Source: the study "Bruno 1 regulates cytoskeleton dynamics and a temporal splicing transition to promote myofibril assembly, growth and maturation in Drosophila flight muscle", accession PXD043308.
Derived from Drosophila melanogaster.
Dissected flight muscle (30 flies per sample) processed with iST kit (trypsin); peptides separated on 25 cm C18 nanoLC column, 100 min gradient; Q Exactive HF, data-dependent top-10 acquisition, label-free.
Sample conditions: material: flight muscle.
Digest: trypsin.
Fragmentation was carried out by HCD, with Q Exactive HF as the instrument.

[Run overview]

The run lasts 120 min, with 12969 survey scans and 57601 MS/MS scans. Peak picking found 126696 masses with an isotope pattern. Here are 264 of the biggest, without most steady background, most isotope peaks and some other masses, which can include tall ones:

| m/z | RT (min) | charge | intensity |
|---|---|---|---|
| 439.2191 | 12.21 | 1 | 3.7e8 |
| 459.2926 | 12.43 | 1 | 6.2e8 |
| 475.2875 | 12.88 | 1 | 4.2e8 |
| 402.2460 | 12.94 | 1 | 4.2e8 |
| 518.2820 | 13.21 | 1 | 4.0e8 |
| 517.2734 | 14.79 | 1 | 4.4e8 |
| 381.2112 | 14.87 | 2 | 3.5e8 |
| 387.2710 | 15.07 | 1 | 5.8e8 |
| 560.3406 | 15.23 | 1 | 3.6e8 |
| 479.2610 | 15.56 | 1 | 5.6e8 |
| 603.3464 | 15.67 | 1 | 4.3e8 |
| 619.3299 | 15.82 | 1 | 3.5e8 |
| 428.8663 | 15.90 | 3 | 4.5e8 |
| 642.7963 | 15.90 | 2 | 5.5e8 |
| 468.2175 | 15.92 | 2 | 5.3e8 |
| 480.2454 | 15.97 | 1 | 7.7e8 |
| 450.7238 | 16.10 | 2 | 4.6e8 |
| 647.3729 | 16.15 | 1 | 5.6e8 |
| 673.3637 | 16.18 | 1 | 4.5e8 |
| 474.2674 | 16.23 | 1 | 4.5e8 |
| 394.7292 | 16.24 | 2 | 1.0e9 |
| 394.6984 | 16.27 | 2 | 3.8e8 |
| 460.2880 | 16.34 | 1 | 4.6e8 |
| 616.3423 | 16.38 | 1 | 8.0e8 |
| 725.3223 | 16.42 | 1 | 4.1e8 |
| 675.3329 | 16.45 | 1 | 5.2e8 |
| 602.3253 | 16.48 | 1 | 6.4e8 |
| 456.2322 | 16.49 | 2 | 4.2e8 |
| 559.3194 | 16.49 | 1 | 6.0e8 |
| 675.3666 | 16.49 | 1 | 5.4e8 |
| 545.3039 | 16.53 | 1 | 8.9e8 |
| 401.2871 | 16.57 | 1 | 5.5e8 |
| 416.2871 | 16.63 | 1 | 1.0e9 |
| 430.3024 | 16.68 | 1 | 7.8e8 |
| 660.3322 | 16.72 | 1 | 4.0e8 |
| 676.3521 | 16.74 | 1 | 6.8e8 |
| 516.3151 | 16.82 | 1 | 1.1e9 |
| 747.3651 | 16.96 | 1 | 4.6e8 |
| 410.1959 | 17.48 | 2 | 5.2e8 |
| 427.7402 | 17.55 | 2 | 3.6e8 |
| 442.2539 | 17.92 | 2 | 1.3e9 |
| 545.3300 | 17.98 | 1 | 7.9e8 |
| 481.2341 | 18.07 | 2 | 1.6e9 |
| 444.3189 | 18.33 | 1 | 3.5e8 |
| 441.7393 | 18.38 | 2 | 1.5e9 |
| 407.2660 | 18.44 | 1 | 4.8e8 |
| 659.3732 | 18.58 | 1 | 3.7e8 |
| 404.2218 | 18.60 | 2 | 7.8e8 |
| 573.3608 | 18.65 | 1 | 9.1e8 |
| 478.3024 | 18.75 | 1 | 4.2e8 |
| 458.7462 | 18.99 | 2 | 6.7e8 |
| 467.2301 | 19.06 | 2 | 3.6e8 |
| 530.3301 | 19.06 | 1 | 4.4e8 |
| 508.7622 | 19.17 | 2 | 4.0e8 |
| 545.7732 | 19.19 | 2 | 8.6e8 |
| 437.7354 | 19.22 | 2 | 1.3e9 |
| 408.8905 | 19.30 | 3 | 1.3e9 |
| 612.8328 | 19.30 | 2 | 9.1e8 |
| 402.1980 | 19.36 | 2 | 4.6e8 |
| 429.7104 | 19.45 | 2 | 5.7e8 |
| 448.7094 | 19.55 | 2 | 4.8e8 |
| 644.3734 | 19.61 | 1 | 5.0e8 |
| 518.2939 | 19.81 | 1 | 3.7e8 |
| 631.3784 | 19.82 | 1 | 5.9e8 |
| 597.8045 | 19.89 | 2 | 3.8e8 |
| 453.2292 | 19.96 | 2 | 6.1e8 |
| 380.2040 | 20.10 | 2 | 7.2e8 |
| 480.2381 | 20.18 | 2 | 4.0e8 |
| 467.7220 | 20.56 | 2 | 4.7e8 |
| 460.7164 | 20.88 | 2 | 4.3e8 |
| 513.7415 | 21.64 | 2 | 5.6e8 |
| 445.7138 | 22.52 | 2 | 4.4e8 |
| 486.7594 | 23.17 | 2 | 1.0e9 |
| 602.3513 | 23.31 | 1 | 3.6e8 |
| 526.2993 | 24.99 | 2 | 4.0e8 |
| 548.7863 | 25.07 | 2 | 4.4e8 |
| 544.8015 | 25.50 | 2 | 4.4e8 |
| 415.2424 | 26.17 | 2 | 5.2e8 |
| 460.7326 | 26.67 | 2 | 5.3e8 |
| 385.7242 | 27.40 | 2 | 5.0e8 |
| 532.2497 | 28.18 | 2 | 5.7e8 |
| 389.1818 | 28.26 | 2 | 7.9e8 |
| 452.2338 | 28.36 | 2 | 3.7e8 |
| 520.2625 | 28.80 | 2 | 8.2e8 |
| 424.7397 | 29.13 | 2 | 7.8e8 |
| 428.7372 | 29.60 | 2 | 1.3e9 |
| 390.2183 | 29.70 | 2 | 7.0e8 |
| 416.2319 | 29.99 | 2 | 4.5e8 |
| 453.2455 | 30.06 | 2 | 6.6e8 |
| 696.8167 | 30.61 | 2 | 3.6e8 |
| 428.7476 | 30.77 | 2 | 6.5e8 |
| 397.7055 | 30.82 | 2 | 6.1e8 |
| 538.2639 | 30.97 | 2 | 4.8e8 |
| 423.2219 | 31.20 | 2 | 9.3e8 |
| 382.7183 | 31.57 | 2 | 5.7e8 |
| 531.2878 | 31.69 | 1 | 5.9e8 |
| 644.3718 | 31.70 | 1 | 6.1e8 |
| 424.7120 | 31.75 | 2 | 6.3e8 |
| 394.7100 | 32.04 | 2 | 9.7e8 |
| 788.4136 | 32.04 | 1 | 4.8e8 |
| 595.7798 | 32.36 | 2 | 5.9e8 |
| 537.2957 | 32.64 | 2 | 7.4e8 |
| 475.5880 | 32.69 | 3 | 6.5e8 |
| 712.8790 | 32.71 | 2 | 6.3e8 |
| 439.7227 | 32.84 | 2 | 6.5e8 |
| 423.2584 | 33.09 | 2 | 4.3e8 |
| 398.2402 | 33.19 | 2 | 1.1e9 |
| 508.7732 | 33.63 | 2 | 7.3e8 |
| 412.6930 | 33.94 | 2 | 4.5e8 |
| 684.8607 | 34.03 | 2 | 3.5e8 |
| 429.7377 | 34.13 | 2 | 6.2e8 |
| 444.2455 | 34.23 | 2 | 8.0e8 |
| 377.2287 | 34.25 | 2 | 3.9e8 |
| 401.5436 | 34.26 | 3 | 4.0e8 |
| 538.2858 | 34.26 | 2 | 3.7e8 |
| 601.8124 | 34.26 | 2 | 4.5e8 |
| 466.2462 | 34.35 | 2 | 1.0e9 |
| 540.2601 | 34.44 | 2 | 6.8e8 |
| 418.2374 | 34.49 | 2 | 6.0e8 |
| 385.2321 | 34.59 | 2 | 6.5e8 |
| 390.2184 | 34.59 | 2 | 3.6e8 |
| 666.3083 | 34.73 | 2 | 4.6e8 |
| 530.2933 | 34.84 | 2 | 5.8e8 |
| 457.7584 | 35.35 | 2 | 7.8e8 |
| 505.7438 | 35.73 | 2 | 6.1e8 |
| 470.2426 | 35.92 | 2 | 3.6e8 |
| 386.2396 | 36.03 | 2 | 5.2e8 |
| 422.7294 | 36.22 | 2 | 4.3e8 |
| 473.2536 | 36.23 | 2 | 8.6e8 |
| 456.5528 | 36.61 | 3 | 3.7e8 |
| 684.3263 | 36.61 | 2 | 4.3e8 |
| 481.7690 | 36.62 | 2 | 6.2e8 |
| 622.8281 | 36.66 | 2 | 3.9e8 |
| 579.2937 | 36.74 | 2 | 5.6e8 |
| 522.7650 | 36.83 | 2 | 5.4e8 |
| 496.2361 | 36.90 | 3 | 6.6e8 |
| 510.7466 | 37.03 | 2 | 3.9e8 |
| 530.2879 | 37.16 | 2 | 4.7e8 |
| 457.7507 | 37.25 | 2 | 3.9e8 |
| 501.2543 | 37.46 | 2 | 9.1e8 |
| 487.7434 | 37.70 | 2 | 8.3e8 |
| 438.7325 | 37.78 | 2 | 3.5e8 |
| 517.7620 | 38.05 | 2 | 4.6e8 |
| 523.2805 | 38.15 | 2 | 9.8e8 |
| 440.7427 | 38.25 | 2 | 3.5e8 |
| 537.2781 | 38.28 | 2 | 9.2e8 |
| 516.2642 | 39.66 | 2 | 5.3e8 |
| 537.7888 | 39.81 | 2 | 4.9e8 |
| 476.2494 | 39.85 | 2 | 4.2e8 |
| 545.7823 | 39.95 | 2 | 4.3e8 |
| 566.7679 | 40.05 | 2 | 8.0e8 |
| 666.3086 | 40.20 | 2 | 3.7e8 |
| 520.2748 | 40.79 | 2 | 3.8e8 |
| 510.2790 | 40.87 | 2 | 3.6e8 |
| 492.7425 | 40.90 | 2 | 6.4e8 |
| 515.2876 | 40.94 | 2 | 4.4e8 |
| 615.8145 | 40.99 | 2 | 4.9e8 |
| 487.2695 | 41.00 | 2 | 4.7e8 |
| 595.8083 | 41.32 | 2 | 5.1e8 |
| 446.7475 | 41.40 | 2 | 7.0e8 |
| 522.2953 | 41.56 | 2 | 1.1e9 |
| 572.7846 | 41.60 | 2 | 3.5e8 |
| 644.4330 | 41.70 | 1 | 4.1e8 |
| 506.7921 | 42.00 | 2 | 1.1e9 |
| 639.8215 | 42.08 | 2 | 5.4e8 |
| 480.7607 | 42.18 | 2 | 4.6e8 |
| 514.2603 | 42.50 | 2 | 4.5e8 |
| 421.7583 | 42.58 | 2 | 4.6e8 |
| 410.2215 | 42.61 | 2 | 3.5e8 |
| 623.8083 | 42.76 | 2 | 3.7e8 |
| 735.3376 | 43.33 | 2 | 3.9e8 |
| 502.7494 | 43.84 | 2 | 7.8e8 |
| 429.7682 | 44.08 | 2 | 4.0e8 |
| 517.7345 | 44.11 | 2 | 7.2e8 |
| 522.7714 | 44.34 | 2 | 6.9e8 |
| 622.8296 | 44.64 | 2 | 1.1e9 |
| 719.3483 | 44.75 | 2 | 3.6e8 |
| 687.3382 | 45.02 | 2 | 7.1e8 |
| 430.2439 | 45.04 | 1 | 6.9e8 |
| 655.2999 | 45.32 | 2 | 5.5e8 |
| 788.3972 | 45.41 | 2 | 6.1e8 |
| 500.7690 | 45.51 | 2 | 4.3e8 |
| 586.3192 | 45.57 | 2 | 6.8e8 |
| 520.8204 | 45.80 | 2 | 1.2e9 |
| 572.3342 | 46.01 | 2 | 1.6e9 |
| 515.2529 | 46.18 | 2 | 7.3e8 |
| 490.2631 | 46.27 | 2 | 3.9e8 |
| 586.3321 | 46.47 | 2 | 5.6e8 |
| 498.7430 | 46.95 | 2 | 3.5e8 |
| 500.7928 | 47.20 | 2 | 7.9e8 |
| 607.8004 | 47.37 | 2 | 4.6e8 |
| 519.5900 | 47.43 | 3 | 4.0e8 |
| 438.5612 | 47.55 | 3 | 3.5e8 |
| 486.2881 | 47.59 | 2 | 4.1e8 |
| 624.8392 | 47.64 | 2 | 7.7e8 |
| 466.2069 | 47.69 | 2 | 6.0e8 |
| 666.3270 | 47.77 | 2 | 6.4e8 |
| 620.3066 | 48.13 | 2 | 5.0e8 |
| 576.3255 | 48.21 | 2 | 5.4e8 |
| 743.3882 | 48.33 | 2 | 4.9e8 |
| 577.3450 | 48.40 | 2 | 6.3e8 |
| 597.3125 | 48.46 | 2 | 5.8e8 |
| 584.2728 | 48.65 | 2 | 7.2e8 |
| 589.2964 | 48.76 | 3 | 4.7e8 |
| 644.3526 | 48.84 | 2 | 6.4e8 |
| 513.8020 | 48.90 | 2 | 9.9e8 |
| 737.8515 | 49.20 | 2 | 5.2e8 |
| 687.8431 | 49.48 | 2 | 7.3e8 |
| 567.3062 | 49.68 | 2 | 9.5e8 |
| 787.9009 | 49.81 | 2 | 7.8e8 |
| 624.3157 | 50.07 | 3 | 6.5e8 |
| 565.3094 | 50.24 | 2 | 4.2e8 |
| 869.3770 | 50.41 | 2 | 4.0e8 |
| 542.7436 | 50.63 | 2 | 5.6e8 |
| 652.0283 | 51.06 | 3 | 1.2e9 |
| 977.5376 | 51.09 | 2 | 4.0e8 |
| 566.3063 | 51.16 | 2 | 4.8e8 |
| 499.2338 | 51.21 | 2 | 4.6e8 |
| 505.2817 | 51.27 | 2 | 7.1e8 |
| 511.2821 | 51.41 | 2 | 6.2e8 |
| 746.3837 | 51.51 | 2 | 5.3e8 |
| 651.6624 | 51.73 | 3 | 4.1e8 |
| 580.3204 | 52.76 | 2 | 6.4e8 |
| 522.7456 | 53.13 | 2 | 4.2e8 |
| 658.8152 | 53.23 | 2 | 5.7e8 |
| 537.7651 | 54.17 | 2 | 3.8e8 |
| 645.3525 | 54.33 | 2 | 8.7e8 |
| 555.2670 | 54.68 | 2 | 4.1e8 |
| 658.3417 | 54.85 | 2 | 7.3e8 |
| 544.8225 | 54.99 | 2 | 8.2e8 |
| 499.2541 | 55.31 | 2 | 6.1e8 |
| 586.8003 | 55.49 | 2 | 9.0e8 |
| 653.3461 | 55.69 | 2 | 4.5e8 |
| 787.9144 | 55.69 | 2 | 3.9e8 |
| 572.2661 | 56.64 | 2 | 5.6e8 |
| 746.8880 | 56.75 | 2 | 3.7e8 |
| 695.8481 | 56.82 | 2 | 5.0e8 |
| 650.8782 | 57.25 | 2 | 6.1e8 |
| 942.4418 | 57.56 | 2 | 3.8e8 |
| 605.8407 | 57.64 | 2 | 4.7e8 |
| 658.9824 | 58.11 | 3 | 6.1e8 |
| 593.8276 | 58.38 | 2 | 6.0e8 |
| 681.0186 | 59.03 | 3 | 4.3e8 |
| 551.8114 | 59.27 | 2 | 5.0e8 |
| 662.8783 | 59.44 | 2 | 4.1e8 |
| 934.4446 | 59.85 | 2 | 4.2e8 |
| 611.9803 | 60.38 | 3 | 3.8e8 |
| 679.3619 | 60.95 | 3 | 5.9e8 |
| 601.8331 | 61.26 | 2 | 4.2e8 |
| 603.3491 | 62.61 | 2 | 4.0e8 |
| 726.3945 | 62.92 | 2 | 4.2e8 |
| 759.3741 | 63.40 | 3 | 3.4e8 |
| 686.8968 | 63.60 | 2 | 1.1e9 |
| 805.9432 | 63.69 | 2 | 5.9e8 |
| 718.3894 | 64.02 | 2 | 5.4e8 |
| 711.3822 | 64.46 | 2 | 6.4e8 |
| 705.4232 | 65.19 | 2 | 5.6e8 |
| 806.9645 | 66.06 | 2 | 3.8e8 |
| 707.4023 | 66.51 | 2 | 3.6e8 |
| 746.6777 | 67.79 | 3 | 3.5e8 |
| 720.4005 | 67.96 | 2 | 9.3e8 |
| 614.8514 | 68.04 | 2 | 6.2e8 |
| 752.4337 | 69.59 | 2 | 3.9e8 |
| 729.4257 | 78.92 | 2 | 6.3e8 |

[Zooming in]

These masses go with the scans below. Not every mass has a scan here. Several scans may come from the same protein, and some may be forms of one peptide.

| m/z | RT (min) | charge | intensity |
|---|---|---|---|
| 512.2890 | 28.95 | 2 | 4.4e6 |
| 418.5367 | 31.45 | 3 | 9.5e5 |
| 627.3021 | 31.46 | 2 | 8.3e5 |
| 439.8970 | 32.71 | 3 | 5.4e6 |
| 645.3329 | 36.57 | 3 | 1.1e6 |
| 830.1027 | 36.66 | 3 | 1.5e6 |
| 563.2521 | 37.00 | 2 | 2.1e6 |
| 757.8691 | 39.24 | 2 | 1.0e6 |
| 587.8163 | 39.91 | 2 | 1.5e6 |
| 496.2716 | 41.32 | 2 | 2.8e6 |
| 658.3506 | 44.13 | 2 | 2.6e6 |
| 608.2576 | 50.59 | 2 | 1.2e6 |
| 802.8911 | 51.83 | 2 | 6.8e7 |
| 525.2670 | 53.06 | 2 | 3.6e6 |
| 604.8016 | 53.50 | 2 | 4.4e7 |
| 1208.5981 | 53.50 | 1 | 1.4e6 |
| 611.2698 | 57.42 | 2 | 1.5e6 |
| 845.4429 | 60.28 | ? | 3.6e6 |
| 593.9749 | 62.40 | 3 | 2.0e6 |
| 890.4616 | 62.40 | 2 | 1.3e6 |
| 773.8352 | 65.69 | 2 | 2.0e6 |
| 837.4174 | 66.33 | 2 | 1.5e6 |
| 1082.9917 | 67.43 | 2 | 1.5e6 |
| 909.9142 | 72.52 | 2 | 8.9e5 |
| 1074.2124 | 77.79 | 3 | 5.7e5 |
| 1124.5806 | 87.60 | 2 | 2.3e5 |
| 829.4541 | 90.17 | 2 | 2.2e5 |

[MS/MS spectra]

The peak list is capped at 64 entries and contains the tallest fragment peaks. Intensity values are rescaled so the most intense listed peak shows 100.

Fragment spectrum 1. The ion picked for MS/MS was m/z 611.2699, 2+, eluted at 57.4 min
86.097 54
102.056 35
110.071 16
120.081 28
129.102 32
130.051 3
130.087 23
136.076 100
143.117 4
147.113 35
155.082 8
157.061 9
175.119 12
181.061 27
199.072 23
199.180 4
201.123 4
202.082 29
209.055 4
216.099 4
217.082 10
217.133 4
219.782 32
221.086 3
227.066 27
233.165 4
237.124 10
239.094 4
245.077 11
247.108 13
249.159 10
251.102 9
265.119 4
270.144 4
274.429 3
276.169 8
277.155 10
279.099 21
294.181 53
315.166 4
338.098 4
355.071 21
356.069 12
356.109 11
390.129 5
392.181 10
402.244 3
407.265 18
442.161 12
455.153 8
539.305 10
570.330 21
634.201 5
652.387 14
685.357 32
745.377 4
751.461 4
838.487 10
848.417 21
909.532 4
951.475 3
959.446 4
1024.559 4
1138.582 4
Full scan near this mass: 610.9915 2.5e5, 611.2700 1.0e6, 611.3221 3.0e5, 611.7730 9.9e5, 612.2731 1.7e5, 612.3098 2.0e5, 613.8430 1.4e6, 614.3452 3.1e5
Match: EDEYDYLFK
Probability: 99%
Could also be: n/a
Protein: RH21315p (Rab11, Q8IGH2)
Explained peaks: {"86.10": "Imm-L/I", "102.06": "a1", "120.08": "Imm-F", "129.10": "y1-18", "130.09": "y1-17", "136.08": "Imm-Y", "147.11": "y1", "217.08": "a2", "227.07": "b2-18", "245.08": "b2", "251.10": "internal YD-28", "276.17": "y2-18", "277.16": "y2-17", "279.10": "internal YD", "294.18": "y2", "356.11": "b3-18", "392.18": "internal DYL", "407.27": "y3", "442.16": "internal YDY", "570.33": "y4", "634.20": "b5-18", "685.36": "y5", "848.42": "y6", "959.45": "y7-18"}

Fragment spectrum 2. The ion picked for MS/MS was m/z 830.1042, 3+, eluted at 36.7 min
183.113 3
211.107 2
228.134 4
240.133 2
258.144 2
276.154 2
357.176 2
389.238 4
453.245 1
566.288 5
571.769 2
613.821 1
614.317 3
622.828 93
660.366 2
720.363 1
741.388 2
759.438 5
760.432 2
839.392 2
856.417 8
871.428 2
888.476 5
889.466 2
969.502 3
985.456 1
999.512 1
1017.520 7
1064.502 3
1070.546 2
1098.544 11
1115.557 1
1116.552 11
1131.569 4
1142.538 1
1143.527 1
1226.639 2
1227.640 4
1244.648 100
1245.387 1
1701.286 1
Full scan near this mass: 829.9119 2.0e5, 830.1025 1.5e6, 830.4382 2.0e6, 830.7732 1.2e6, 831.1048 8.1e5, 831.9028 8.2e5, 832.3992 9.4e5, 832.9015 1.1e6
Match: no reliable match

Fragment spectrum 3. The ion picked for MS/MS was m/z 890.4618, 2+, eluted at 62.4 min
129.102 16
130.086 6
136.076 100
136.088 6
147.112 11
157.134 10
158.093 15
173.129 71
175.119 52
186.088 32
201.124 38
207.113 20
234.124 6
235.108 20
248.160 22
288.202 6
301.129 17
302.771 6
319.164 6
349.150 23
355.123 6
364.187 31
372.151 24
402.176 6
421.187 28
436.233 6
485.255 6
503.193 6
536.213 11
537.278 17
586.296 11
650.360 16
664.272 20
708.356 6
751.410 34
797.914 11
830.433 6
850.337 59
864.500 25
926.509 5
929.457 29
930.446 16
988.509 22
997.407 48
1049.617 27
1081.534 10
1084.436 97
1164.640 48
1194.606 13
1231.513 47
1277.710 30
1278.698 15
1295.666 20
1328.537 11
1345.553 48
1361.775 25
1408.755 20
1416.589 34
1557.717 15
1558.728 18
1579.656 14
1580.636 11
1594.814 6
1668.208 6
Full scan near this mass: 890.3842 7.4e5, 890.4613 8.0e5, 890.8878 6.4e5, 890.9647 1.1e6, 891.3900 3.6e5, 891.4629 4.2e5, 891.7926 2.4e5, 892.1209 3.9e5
Match: AIYHTLNLFNMDVTK
Probability: 90%
Could also be: n/a
Protein: V-type proton ATPase subunit a (Vha100-2, Q9VE75)
Explained peaks: {"129.10": "y1-18", "130.09": "y1-17", "136.08": "Imm-Y", "147.11": "y1", "157.13": "a2", "248.16": "y2", "485.26": "b4", "586.30": "b5", "926.51": "b8", "1081.53": "y9", "1194.61": "y10", "1295.67": "y11"}
Probable co-eluting peptide: SIYANFSFGEQDMDR (2+), giving y1 175.12, b2 201.12, b3 364.19, y3 421.19, y4 536.21, y5 664.27, y7 850.34, y8 997.41, y9 1084.44, y11 1345.55, y12 1416.59, y13 1579.66

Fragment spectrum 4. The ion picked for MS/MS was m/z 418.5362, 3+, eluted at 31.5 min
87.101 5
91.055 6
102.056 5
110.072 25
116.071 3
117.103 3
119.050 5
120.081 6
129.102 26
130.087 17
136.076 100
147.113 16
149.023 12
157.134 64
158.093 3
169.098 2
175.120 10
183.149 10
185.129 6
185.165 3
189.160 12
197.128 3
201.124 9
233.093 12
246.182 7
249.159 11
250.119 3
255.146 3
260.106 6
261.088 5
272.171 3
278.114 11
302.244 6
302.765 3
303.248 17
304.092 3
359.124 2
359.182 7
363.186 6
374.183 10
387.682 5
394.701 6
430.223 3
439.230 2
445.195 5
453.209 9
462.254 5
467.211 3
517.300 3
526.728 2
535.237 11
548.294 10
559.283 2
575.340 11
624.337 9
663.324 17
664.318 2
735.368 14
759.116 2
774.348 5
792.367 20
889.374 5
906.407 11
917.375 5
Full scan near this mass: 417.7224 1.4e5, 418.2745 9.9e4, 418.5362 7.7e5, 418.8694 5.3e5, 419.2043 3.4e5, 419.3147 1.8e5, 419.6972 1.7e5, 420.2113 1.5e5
Match: AIYNEDMNRK
Probability: 99%
Could also be: n/a
Protein: Mitochondrial ribosomal protein S21, isoform A (mRpS21, Q8I0J3)
Explained peaks: {"102.06": "Imm-E", "129.10": "y1-18", "130.09": "y1-17", "136.08": "Imm-Y", "147.11": "y1", "157.13": "a2", "185.13": "b2", "250.12": "internal YN-28", "278.11": "internal YN", "387.68": "y6-18(2+)", "445.20": "y7-17(2+)", "526.73": "y8-17(2+)", "535.24": "y8(2+)", "548.29": "y4", "663.32": "y5", "774.35": "y6-18", "792.37": "y6", "889.37": "y7-17", "906.41": "y7"}

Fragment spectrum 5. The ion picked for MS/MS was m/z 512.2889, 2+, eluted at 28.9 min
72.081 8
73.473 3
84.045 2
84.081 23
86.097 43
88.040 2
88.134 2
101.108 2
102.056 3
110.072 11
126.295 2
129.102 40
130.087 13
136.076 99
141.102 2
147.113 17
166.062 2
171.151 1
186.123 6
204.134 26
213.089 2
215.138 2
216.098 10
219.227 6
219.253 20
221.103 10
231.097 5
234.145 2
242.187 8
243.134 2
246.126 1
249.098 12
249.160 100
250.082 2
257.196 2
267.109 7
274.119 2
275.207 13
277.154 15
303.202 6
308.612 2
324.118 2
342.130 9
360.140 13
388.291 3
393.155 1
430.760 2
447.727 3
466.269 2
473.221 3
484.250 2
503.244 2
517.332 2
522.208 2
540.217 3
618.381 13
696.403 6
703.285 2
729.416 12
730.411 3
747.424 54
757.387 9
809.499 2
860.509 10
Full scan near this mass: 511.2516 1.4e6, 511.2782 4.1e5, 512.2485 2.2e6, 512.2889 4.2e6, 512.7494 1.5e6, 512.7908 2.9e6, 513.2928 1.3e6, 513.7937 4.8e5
Match: YIETEIKK
Probability: 99%
Could also be: n/a
Protein: V-type proton ATPase subunit a (Vha100-2, Q9VE75)
Explained peaks: {"84.05": "Imm-E-18", "84.08": "Imm-K-17", "86.10": "Imm-L/I", "101.11": "Imm-K", "102.06": "Imm-E", "129.10": "y1-18", "130.09": "y1-17", "136.08": "Imm-Y", "147.11": "y1", "213.09": "internal ET-18", "215.14": "internal IE-28", "231.10": "internal ET", "242.19": "internal IK", "243.13": "internal IE", "249.16": "a2", "257.20": "y2-18", "275.21": "y2", "277.15": "b2", "342.13": "internal ETE-18", "360.14": "internal ETE", "388.29": "y3", "430.76": "y7(2+)", "473.22": "internal IETE", "517.33": "y4", "618.38": "y5", "729.42": "y6-18", "747.42": "y6", "860.51": "y7"}

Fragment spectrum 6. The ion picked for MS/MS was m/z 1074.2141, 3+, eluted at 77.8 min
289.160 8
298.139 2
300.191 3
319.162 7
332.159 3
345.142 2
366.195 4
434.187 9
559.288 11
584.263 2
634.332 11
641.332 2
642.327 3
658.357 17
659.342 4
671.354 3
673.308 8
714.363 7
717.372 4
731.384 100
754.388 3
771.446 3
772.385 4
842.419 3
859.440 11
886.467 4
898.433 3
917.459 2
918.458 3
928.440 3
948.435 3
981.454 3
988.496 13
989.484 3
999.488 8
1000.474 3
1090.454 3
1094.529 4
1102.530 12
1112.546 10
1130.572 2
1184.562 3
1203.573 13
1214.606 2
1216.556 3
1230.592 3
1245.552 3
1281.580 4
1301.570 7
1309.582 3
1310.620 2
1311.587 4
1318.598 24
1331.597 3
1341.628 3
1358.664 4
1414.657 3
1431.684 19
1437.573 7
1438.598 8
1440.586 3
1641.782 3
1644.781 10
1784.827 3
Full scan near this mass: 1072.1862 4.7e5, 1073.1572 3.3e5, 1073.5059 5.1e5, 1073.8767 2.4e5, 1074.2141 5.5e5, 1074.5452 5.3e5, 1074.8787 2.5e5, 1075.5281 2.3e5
Match: ALSDGSAAVGSTIPSFLNVIDTNEQPPTFNR as its M+2 isotope
Probability: 90%
Could also be: n/a
Protein: V-type proton ATPase subunit a (Vha100-2, Q9VE75)
Explained peaks: {"289.16": "y2", "332.16": "internal PSF", "345.14": "internal TNE", "366.20": "y6(2+)", "559.29": "internal PSFLN", "584.26": "b7-18", "634.33": "y5", "658.36": "internal PSFLNV", "673.31": "b8", "714.36": "y6-17", "731.38": "y6", "754.39": "b9-18", "772.39": "b9", "842.42": "y7-17", "859.44": "y7", "898.43": "b11-18", "988.50": "y8", "999.49": "b12-18", "1102.53": "y9", "1112.55": "b13-18", "1130.57": "b13", "1203.57": "y10", "1301.57": "y11-17", "1318.60": "y11", "1414.66": "y12-17", "1431.68": "y12", "1644.78": "y14"}

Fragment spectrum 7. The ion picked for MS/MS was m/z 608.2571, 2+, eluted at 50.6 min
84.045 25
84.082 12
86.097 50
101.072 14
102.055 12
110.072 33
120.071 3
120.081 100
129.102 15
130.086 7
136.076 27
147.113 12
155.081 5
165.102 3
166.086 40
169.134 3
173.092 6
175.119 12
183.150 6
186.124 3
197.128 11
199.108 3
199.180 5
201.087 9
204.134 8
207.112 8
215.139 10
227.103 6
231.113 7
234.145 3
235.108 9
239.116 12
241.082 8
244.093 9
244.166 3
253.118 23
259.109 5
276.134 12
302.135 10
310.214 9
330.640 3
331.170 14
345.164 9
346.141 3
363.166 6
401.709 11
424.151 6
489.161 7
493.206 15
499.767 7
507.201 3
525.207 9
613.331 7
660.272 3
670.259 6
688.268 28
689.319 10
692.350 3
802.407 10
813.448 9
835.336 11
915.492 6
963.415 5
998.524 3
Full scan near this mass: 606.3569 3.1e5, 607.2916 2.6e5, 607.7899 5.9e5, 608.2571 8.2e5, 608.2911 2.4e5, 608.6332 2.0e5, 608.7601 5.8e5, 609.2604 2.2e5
Match: THGNDYFQSF
Probability: 99%
Could also be: n/a
Protein: NADH-ubiquinone oxidoreductase chain 4L (mt:ND4L, P18934)
Explained peaks: {"84.05": "Imm-Q-17", "101.07": "Imm-Q", "110.07": "Imm-H", "120.08": "Imm-F", "136.08": "Imm-Y", "166.09": "y1", "235.11": "y2-18", "239.12": "b2", "253.12": "y2", "276.13": "internal FQ", "363.17": "y3-18", "525.21": "b5", "660.27": "a6", "670.26": "b6-18", "688.27": "b6", "835.34": "b7"}

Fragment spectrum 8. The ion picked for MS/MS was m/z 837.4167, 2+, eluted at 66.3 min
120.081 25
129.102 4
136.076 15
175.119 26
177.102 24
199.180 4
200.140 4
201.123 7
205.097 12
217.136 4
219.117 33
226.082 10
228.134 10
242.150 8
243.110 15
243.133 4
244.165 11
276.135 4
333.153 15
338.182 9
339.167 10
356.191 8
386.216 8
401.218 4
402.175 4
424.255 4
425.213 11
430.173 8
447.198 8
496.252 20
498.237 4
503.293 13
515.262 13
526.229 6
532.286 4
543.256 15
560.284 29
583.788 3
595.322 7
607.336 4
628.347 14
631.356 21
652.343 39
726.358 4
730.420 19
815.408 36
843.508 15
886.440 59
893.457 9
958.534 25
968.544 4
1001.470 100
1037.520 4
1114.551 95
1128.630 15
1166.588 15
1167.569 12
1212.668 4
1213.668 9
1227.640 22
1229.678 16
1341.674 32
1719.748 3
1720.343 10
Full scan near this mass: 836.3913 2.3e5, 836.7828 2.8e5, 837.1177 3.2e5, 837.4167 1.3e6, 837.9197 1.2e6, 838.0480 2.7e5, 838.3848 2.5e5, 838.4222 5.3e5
Match: GFQNLIDAYGVASYR
Probability: 99%
Could also be: n/a
Protein: V-type proton ATPase subunit a (Vha100-2, Q9VE75)
Explained peaks: {"120.08": "Imm-F", "136.08": "Imm-Y", "175.12": "y1", "177.10": "a2", "200.14": "internal NL-28", "205.10": "b2", "228.13": "internal NL", "243.11": "internal QN", "276.14": "internal FQ", "333.15": "b3", "338.18": "y2", "356.19": "internal QNL", "425.21": "y3", "430.17": "b4-17", "447.20": "b4", "496.25": "y4", "532.29": "a5", "543.26": "b5-17", "560.28": "b5", "595.32": "y5", "652.34": "y6", "726.36": "y13-18(2+)", "815.41": "y7", "886.44": "y8", "1001.47": "y9", "1114.55": "y10", "1227.64": "y11", "1341.67": "y12"}

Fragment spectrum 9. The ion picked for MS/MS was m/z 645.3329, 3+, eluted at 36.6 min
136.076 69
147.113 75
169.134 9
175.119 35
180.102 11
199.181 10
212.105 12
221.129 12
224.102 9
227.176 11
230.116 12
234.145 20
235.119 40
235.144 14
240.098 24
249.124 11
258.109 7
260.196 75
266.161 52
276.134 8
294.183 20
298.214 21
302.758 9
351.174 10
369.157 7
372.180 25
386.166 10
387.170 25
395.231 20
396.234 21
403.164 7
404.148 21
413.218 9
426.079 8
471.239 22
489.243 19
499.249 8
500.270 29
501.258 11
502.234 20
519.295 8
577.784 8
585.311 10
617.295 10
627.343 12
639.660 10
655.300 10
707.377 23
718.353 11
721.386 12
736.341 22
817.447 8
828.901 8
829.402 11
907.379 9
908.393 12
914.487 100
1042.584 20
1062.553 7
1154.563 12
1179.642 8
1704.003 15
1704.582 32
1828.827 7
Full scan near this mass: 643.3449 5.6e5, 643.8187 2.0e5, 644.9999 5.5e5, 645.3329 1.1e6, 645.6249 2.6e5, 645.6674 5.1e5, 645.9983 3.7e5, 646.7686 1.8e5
Match: unidentified

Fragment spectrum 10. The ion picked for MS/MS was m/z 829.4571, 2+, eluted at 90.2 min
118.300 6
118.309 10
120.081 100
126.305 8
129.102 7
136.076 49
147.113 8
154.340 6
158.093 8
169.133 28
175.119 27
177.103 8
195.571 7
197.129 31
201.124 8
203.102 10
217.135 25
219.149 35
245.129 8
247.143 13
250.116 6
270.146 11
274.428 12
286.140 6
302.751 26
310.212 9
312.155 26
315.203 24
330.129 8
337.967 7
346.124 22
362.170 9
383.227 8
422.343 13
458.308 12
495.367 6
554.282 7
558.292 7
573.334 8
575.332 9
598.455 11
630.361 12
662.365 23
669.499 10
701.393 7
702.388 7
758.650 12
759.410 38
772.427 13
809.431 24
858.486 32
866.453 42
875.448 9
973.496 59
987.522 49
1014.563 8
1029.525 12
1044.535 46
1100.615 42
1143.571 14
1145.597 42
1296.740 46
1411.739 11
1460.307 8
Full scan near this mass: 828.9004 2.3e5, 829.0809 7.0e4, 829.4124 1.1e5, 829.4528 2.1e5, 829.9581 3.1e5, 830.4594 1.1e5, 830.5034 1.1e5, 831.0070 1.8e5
Match: FVDPVLEVWDIIGR
Probability: 90%
Could also be: n/a
Protein: Extracellular superoxide dismutase [Cu-Zn] (CCS-RA, C6TP82)
Explained peaks: {"120.08": "Imm-F", "158.09": "y1-17", "175.12": "y1", "219.15": "a2", "247.14": "b2", "310.21": "internal PVL", "312.16": "internal VDP", "362.17": "b3", "458.31": "y4", "558.29": "b5", "573.33": "y5", "759.41": "y6", "858.49": "y7", "987.52": "y8", "1100.62": "y9", "1296.74": "y11", "1411.74": "y12"}

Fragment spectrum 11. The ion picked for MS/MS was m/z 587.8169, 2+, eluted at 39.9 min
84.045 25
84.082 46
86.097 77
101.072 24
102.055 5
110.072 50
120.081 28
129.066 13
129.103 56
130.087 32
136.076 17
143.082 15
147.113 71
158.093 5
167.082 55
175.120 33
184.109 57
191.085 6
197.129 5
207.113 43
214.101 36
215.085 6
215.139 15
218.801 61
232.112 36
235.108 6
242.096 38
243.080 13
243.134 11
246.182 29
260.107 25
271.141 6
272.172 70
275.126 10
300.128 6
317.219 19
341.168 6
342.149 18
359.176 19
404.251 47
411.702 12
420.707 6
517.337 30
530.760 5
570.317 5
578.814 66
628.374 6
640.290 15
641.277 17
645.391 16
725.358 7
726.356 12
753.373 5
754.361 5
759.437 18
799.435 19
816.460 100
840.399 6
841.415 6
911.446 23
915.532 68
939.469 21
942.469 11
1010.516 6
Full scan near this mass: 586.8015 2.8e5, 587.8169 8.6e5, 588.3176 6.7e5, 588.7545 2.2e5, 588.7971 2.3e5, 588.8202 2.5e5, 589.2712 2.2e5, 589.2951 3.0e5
Match: QMVGNQLSAVK
Probability: 99%
Could also be: n/a
Protein: Complexin (cpx, Q8IPM8)
Explained peaks: {"84.05": "Imm-Q-17", "84.08": "Imm-K-17", "86.10": "Imm-L/I", "101.07": "a1", "129.10": "y1-18", "130.09": "y1-17", "147.11": "y1", "232.11": "a2", "242.10": "b2-18", "243.08": "b2-17", "246.18": "y2", "260.11": "b2", "271.14": "internal VGN", "317.22": "y3", "341.17": "b3-18", "342.15": "b3-17", "359.18": "b3", "404.25": "y4", "517.34": "y5", "578.81": "precursor-18(2+)", "628.37": "y6-17", "640.29": "b6-18", "641.28": "b6-17", "645.39": "y6", "753.37": "b7-18", "754.36": "b7-17", "759.44": "y7", "799.44": "y8-17", "816.46": "y8", "840.40": "b8-18", "911.45": "b9-18", "915.53": "y9", "1010.52": "b10-18"}

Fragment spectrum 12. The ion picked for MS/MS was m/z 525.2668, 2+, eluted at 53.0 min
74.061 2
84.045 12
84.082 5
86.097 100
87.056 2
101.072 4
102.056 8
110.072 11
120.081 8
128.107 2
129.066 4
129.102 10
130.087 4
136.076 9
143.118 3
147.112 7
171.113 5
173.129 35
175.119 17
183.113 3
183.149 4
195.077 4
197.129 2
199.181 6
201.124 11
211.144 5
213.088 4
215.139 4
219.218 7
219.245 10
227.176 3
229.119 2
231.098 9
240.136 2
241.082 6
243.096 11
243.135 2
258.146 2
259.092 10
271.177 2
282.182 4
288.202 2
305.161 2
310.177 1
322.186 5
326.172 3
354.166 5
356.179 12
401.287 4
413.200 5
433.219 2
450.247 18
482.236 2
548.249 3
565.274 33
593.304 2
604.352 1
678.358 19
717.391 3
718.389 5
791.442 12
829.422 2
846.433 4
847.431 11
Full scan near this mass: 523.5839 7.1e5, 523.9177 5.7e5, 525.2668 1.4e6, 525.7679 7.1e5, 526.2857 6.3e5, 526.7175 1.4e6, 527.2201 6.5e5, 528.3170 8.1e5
Match: EELLDQFR
Probability: 99%
Could also be: n/a
Protein: Mitochondrial ribosomal protein S21, isoform A (mRpS21, Q8I0J3)
Explained peaks: {"84.05": "Imm-E-18", "86.10": "Imm-L/I", "101.07": "Imm-Q", "102.06": "a1", "120.08": "Imm-F", "175.12": "y1", "199.18": "internal LL-28", "201.12": "internal LD-28", "215.14": "internal EL-28", "227.18": "internal LL", "229.12": "internal LD", "231.10": "a2", "241.08": "b2-18", "243.14": "internal EL", "259.09": "b2", "305.16": "y2-17", "322.19": "y2", "354.17": "b3-18", "433.22": "y3-17", "450.25": "y3", "548.25": "y4-17", "565.27": "y4", "678.36": "y5", "791.44": "y6"}

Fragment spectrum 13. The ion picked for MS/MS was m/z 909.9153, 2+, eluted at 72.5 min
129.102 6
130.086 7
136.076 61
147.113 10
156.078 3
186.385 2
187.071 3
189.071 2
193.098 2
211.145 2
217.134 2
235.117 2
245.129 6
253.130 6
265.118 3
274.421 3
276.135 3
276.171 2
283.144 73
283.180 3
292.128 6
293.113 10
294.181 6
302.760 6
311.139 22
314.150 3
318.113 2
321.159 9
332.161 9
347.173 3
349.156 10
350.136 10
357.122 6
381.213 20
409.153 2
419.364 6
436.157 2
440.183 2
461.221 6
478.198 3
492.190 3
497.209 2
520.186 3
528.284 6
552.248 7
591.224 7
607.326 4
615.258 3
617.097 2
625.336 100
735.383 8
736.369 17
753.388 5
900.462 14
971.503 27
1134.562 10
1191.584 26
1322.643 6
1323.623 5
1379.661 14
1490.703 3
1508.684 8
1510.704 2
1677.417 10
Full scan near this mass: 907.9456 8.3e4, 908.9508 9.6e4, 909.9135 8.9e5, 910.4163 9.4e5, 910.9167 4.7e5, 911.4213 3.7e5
Match: FYEGMGYAFQPFSFK
Probability: 99%
Could also be: n/a
Protein: V-type proton ATPase subunit a (Vha100-2, Q9VE75)
Explained peaks: {"129.10": "y1-18", "130.09": "y1-17", "136.08": "Imm-Y", "147.11": "y1", "187.07": "internal EG", "189.07": "internal GM", "217.13": "internal PF-28", "245.13": "internal PF", "265.12": "internal YE-28", "276.14": "internal FQ", "276.17": "y2-18", "283.14": "a2", "292.13": "internal GYA", "293.11": "internal YE", "294.18": "y2", "311.14": "b2", "314.15": "internal PFS-18", "318.11": "internal EGM", "332.16": "internal PFS", "347.17": "internal AFQ", "350.14": "internal YEG", "381.21": "y3", "409.15": "internal GMGY", "440.18": "b3", "497.21": "b4", "528.28": "y4", "607.33": "y5-18", "625.34": "y5", "735.38": "y6-18", "736.37": "y6-17", "753.39": "y6", "900.46": "y7", "971.50": "y8", "1134.56": "y9", "1191.58": "y10", "1322.64": "y11", "1379.66": "y12", "1490.70": "y13-18", "1508.68": "y13"}

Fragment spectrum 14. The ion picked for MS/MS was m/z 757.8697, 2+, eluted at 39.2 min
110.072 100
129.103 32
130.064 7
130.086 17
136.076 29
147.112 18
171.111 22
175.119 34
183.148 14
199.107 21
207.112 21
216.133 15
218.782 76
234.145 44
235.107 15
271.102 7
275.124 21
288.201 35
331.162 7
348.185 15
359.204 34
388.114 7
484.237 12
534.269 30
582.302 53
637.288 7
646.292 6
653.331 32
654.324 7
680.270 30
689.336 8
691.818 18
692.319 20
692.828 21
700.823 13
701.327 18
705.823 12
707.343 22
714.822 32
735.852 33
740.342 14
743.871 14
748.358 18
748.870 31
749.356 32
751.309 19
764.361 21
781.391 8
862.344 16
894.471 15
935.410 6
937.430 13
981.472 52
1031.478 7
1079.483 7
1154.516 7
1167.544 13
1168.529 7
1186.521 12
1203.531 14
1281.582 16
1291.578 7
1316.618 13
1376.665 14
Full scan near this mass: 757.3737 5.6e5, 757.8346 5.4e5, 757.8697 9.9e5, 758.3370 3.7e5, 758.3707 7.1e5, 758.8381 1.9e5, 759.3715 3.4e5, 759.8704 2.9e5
Match: TPIGDRPEDWNSK
Probability: 99%
Could also be: n/a
Protein: Distal membrane arm assembly component 2 (Dmac2, Q9VPC1)
Explained peaks: {"129.10": "y1-18", "130.09": "y1-17", "147.11": "y1", "171.11": "a2", "199.11": "b2", "216.13": "y2-18", "234.15": "y2", "331.16": "y3-17", "348.19": "y3", "484.24": "b5", "534.27": "y4", "707.34": "y12(2+)", "748.87": "precursor-18(2+)", "749.36": "precursor-17(2+)", "981.47": "b9", "1031.48": "y8", "1167.54": "b10", "1186.52": "y10-17", "1203.53": "y10", "1281.58": "b11", "1316.62": "y11"}

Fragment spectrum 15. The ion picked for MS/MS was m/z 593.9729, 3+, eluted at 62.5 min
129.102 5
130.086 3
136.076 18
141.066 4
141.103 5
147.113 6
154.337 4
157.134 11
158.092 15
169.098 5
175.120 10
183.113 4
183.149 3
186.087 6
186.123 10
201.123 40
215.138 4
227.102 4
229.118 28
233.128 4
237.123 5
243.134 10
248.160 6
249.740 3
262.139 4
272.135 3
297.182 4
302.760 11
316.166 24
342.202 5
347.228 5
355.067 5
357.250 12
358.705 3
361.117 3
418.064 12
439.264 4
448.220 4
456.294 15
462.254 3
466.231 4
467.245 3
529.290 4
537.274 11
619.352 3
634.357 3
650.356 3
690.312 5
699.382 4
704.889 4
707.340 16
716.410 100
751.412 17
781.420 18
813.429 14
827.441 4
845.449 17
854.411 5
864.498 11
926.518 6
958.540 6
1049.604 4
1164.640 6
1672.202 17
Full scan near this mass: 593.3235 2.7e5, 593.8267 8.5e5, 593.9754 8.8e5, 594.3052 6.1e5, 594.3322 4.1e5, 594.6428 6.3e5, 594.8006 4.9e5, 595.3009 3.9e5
Same neutral mass as scan 3, at another charge and at about the same time. Shared peaks include scan 3's b8, y1 and y2.
Match: AIYHTLNLFNMDVTK
Probability: 99%
Could also be: n/a
Protein: V-type proton ATPase subunit a (Vha100-2, Q9VE75)
Explained peaks: {"129.10": "y1-18", "130.09": "y1-17", "136.08": "Imm-Y", "147.11": "y1", "157.13": "a2", "248.16": "y2", "347.23": "y3", "462.25": "y4", "467.25": "b4-18", "690.31": "y6-17", "699.38": "b6", "707.34": "y6", "813.43": "b7", "854.41": "y7", "926.52": "b8"}

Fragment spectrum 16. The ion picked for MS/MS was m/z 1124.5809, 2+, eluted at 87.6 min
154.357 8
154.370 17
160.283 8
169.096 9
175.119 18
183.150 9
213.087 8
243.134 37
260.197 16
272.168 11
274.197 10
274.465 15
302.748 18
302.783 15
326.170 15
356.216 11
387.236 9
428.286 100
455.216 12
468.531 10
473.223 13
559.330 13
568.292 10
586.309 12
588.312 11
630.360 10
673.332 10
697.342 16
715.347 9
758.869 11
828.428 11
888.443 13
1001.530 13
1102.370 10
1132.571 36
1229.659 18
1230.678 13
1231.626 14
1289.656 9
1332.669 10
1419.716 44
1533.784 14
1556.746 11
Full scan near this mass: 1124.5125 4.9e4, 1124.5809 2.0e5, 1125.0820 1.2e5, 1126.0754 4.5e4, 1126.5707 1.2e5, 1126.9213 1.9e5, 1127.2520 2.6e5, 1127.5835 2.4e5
Match: ETLELELSTVMLEEAMPALK as its M+1 isotope
Probability: 99%
Could also be: n/a
Protein: Distal membrane arm assembly component 2 (Dmac2, Q9VPC1)
Explained peaks: {"169.10": "internal PA", "213.09": "b2-18", "243.13": "internal LE", "260.20": "y2", "326.17": "b3-18", "356.22": "internal LEL", "428.29": "y4", "455.22": "b4-18", "473.22": "b4", "559.33": "y5", "568.29": "b5-18", "586.31": "b5", "630.36": "y6", "697.34": "b6-18", "715.35": "b6", "828.43": "b7", "888.44": "y8", "1001.53": "y9", "1132.57": "y10", "1231.63": "y11", "1332.67": "y12", "1419.72": "y13"}

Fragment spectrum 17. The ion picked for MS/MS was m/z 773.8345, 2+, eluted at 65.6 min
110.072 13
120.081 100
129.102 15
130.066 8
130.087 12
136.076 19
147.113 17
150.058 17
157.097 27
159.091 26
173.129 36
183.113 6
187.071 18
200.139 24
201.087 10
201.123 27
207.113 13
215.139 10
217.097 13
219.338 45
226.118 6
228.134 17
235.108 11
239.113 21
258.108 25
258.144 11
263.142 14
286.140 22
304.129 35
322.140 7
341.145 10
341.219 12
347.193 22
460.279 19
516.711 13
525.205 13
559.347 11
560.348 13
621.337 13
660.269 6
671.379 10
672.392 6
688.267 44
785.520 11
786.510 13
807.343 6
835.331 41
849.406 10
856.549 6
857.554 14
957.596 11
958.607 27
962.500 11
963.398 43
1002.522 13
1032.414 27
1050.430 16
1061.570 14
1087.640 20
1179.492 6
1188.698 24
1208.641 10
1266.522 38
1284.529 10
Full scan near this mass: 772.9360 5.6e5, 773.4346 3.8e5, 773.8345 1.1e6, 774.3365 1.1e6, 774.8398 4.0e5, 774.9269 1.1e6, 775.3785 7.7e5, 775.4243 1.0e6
Relative to scan 7, the neutral mass is about 331.15 Da heavier. The peaks in common include scan 7's b2, b5, b6 and b7.
Match: THGNDYFQSFSIM
Probability: 99%
Could also be: n/a
Protein: NADH-ubiquinone oxidoreductase chain 4L (mt:ND4L, P18934)
Explained peaks: {"110.07": "Imm-H", "120.08": "Imm-F", "136.08": "Imm-Y", "150.06": "y1", "239.11": "b2", "263.14": "y2", "304.13": "internal SFS-18", "322.14": "internal SFS", "516.71": "b9-18(2+)", "525.21": "b5", "660.27": "a6", "688.27": "b6", "807.34": "a7", "835.33": "b7", "963.40": "b8", "1032.41": "b9-18", "1050.43": "b9", "1179.49": "b10-18", "1266.52": "b11-18", "1284.53": "b11"}
Probable co-eluting peptide: VGEATETALIVLAEK (2+), giving y1 147.11, b2 157.10, b3 286.14, y3 347.19, y4 460.28, y5 559.35, y8 856.55, y9 957.60

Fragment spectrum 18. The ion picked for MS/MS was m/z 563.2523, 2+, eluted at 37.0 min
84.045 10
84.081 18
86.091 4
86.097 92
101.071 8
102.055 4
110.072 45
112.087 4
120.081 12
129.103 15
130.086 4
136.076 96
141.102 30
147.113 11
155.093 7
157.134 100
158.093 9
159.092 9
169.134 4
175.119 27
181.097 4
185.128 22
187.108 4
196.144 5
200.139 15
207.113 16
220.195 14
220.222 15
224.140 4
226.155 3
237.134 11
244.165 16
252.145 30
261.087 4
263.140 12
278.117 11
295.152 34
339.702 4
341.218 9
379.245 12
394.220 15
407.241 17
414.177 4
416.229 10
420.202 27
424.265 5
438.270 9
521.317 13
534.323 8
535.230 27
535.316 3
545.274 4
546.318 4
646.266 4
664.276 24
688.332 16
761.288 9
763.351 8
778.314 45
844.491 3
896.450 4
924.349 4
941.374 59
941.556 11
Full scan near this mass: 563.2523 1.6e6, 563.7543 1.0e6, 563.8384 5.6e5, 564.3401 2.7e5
Relative to scan 4, this peptide measures about 128.10 Da lighter. The peaks in common include that scan's b2. Moved by the same mass: scan 4's y4 to 420.20 (y3 here), y5 to 535.23 (y4 here), y6 to 664.28 (y5 here), y7 to 778.31 (y6 here).
Match: AIYNEDMNR
Probability: 99%
Could also be: n/a
Protein: Mitochondrial ribosomal protein S21, isoform A (mRpS21, Q8I0J3)
Explained peaks: {"84.05": "Imm-E-18", "86.10": "Imm-L/I", "102.06": "Imm-E", "112.09": "Imm-R-17", "136.08": "Imm-Y", "157.13": "a2", "158.09": "y1-17", "175.12": "y1", "185.13": "b2", "420.20": "y3", "535.23": "y4", "646.27": "y5-18", "664.28": "y5", "761.29": "y6-17", "778.31": "y6", "924.35": "y7-17", "941.37": "y7"}

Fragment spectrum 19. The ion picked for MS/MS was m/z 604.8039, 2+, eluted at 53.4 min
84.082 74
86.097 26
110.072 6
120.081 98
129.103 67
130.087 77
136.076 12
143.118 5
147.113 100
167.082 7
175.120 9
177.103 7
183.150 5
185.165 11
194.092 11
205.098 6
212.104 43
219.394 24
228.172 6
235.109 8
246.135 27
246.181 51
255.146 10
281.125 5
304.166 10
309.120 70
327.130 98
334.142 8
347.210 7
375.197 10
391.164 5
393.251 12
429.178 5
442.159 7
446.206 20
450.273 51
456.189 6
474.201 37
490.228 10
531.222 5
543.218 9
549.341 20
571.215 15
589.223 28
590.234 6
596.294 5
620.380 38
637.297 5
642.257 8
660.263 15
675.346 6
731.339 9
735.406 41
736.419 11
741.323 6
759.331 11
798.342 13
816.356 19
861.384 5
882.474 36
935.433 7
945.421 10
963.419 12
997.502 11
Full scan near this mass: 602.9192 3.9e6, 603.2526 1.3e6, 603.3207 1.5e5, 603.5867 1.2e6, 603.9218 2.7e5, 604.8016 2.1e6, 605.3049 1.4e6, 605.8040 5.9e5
Match: NPDFIFDVNK
Probability: 90%
Could also be: n/a
Protein: Plexin-B (PlexB, Q9V4A7)
Explained peaks: {"84.08": "Imm-K-17", "86.10": "Imm-L/I", "120.08": "Imm-F", "129.10": "y1-18", "130.09": "y1-17", "147.11": "y1", "194.09": "b2-18", "212.10": "b2", "309.12": "b3-18", "327.13": "b3", "446.21": "a4", "456.19": "b4-18", "474.20": "b4", "596.29": "precursor-17(2+)", "735.41": "y6", "882.47": "y7", "997.50": "y8"}

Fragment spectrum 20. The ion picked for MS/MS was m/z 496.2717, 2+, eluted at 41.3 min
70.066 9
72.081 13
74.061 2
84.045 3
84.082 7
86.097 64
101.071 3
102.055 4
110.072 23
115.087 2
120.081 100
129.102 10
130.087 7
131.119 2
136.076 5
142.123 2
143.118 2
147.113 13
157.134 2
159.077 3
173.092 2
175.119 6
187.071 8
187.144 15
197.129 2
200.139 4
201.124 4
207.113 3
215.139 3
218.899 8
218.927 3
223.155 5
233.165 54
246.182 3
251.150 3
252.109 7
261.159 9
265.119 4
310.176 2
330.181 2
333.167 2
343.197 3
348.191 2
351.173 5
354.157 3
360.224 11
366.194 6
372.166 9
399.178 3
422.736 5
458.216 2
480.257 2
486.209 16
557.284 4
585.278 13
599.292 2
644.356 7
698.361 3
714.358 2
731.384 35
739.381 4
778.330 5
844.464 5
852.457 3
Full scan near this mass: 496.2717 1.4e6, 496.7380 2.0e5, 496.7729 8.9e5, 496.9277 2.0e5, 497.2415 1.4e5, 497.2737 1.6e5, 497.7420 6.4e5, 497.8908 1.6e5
Match: FLSFHNVK
Probability: 99%
Could also be: n/a
Protein: Distal membrane arm assembly component 2 (Dmac2, Q9VPC1)
Explained peaks: {"72.08": "Imm-V", "84.08": "Imm-K-17", "86.10": "Imm-L/I", "110.07": "Imm-H", "120.08": "Imm-F", "129.10": "y1-18", "130.09": "y1-17", "147.11": "y1", "201.12": "internal LS", "233.17": "a2", "246.18": "y2", "252.11": "internal HN", "261.16": "b2", "330.18": "b3-18", "343.20": "y3-17", "348.19": "b3", "354.16": "internal SFH-18", "360.22": "y3", "366.19": "y6(2+)", "372.17": "internal SFH", "399.18": "internal FHN", "422.74": "y7(2+)", "480.26": "y4-17", "486.21": "internal SFHN", "644.36": "y5", "714.36": "y6-17", "731.38": "y6", "844.46": "y7"}

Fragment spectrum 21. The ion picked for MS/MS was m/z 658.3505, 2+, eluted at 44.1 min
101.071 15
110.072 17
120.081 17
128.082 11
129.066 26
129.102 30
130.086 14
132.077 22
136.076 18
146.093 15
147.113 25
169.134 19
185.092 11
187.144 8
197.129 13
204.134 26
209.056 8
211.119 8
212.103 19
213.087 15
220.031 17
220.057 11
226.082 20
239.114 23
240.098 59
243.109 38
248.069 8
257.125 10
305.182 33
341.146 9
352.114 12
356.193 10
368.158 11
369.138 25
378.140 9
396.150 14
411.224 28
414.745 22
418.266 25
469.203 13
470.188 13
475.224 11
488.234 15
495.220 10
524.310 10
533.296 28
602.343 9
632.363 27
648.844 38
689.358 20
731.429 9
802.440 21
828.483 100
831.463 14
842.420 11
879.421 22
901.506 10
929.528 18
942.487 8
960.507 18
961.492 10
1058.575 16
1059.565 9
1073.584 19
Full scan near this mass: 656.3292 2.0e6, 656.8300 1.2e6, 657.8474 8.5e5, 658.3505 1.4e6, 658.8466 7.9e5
Match: NQIETQVNELK
Probability: 90%
Could also be: n/a
Protein: Complexin (cpx, Q8IPM8)
Explained peaks: {"101.07": "Imm-Q", "129.10": "y1-18", "130.09": "y1-17", "147.11": "y1", "226.08": "b2-17", "243.11": "b2", "356.19": "b3", "831.46": "y7", "942.49": "y8-18", "960.51": "y8", "1073.58": "y9"}

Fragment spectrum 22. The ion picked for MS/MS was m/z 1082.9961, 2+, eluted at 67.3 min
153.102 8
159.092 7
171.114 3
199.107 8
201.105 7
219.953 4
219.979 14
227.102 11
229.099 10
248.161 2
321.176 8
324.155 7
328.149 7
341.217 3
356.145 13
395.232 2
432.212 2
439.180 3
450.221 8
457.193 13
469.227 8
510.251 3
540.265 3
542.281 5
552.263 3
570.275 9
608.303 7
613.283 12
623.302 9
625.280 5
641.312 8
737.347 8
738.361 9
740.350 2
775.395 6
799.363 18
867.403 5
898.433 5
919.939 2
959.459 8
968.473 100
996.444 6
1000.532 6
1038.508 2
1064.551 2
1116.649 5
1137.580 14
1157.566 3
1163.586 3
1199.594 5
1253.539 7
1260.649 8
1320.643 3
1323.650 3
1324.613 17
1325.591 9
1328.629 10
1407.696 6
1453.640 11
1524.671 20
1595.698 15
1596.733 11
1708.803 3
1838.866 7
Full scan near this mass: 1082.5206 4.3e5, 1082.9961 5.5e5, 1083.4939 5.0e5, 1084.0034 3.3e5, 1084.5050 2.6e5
Match: TPEELAAEAEQEELDDFTK
Probability: 99%
Could also be: n/a
Protein: Complexin (cpx, Q8IPM8)
Explained peaks: {"171.11": "a2", "199.11": "b2", "248.16": "y2", "328.15": "b3", "356.15": "internal PEE", "395.23": "y3", "439.18": "b4-18", "457.19": "b4", "469.23": "internal PEEL", "510.25": "y4", "540.27": "internal PEELA", "542.28": "a5", "552.26": "b5-18", "570.28": "b5", "623.30": "b6-18", "625.28": "y5", "641.31": "b6", "738.36": "y6", "867.40": "y7", "996.44": "y8", "1253.54": "y10", "1324.61": "y11", "1453.64": "y12", "1524.67": "y13", "1595.70": "y14", "1708.80": "y15"}

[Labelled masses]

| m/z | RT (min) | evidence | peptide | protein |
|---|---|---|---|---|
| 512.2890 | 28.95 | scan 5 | YIETEIKK | Vha100-2 |
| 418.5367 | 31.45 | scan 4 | AIYNEDMNRK | mRpS21 |
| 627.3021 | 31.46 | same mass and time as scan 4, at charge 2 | AIYNEDMNRK | mRpS21 |
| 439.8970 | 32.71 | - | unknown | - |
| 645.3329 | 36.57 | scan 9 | unknown | - |
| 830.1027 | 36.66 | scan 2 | unknown | - |
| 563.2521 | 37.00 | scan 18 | AIYNEDMNR | mRpS21 |
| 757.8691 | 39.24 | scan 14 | TPIGDRPEDWNSK | Dmac2 |
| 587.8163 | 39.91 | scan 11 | QMVGNQLSAVK | cpx |
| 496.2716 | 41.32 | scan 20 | FLSFHNVK | Dmac2 |
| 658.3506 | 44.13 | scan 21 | NQIETQVNELK | cpx |
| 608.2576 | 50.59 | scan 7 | THGNDYFQSF | mt:ND4L |
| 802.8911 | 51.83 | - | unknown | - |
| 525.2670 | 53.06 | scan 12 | EELLDQFR | mRpS21 |
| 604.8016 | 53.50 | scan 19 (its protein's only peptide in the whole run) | NPDFIFDVNK | PlexB (rests on one peptide) |
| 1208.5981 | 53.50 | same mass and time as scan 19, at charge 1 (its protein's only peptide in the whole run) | NPDFIFDVNK | PlexB (rests on one peptide) |
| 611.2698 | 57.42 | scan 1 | EDEYDYLFK | Rab11 |
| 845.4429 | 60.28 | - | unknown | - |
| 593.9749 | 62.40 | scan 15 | AIYHTLNLFNMDVTK | Vha100-2 |
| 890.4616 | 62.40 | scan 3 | AIYHTLNLFNMDVTK | Vha100-2 |
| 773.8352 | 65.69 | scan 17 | THGNDYFQSFSIM | mt:ND4L |
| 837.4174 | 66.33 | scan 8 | GFQNLIDAYGVASYR | Vha100-2 |
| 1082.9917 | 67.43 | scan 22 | TPEELAAEAEQEELDDFTK | cpx |
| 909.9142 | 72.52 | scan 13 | FYEGMGYAFQPFSFK | Vha100-2 |
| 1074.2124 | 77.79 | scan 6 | ALSDGSAAVGSTIPSFLNVIDTNEQPPTFNR as its M+2 isotope | Vha100-2 |
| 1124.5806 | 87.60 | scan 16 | ETLELELSTVMLEEAMPALK as its M+1 isotope | Dmac2 |
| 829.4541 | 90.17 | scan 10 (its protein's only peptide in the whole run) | FVDPVLEVWDIIGR | CCS-RA (rests on one peptide) |

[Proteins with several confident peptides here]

- Scans 3, 5, 6, 8, 13 and 15: 5 peptides of V-type proton ATPase subunit a (Vha100-2, Q9VE75). These scans cover residues 67-74, 302-316, 336-366, 373-387 and 811-825 of its 834 residues.
- Scans 4, 12 and 18: 3 peptides of Mitochondrial ribosomal protein S21, isoform A (mRpS21, Q8I0J3). These scans cover residues 32-39 and 61-70 of its 87 residues.
- Scans 7 and 17: 2 peptides of NADH-ubiquinone oxidoreductase chain 4L (mt:ND4L, P18934). These scans cover residues 84-96 of its 96 residues.
- Scans 11, 21 and 22: 3 peptides of Complexin (cpx, Q8IPM8). These scans cover residues 8-18, 101-119 and 122-132 of its 142 residues.
- Scans 14, 16 and 20: 3 peptides of Distal membrane arm assembly component 2 (Dmac2, Q9VPC1). These scans cover residues 59-71, 197-204 and 256-275 of its 284 residues.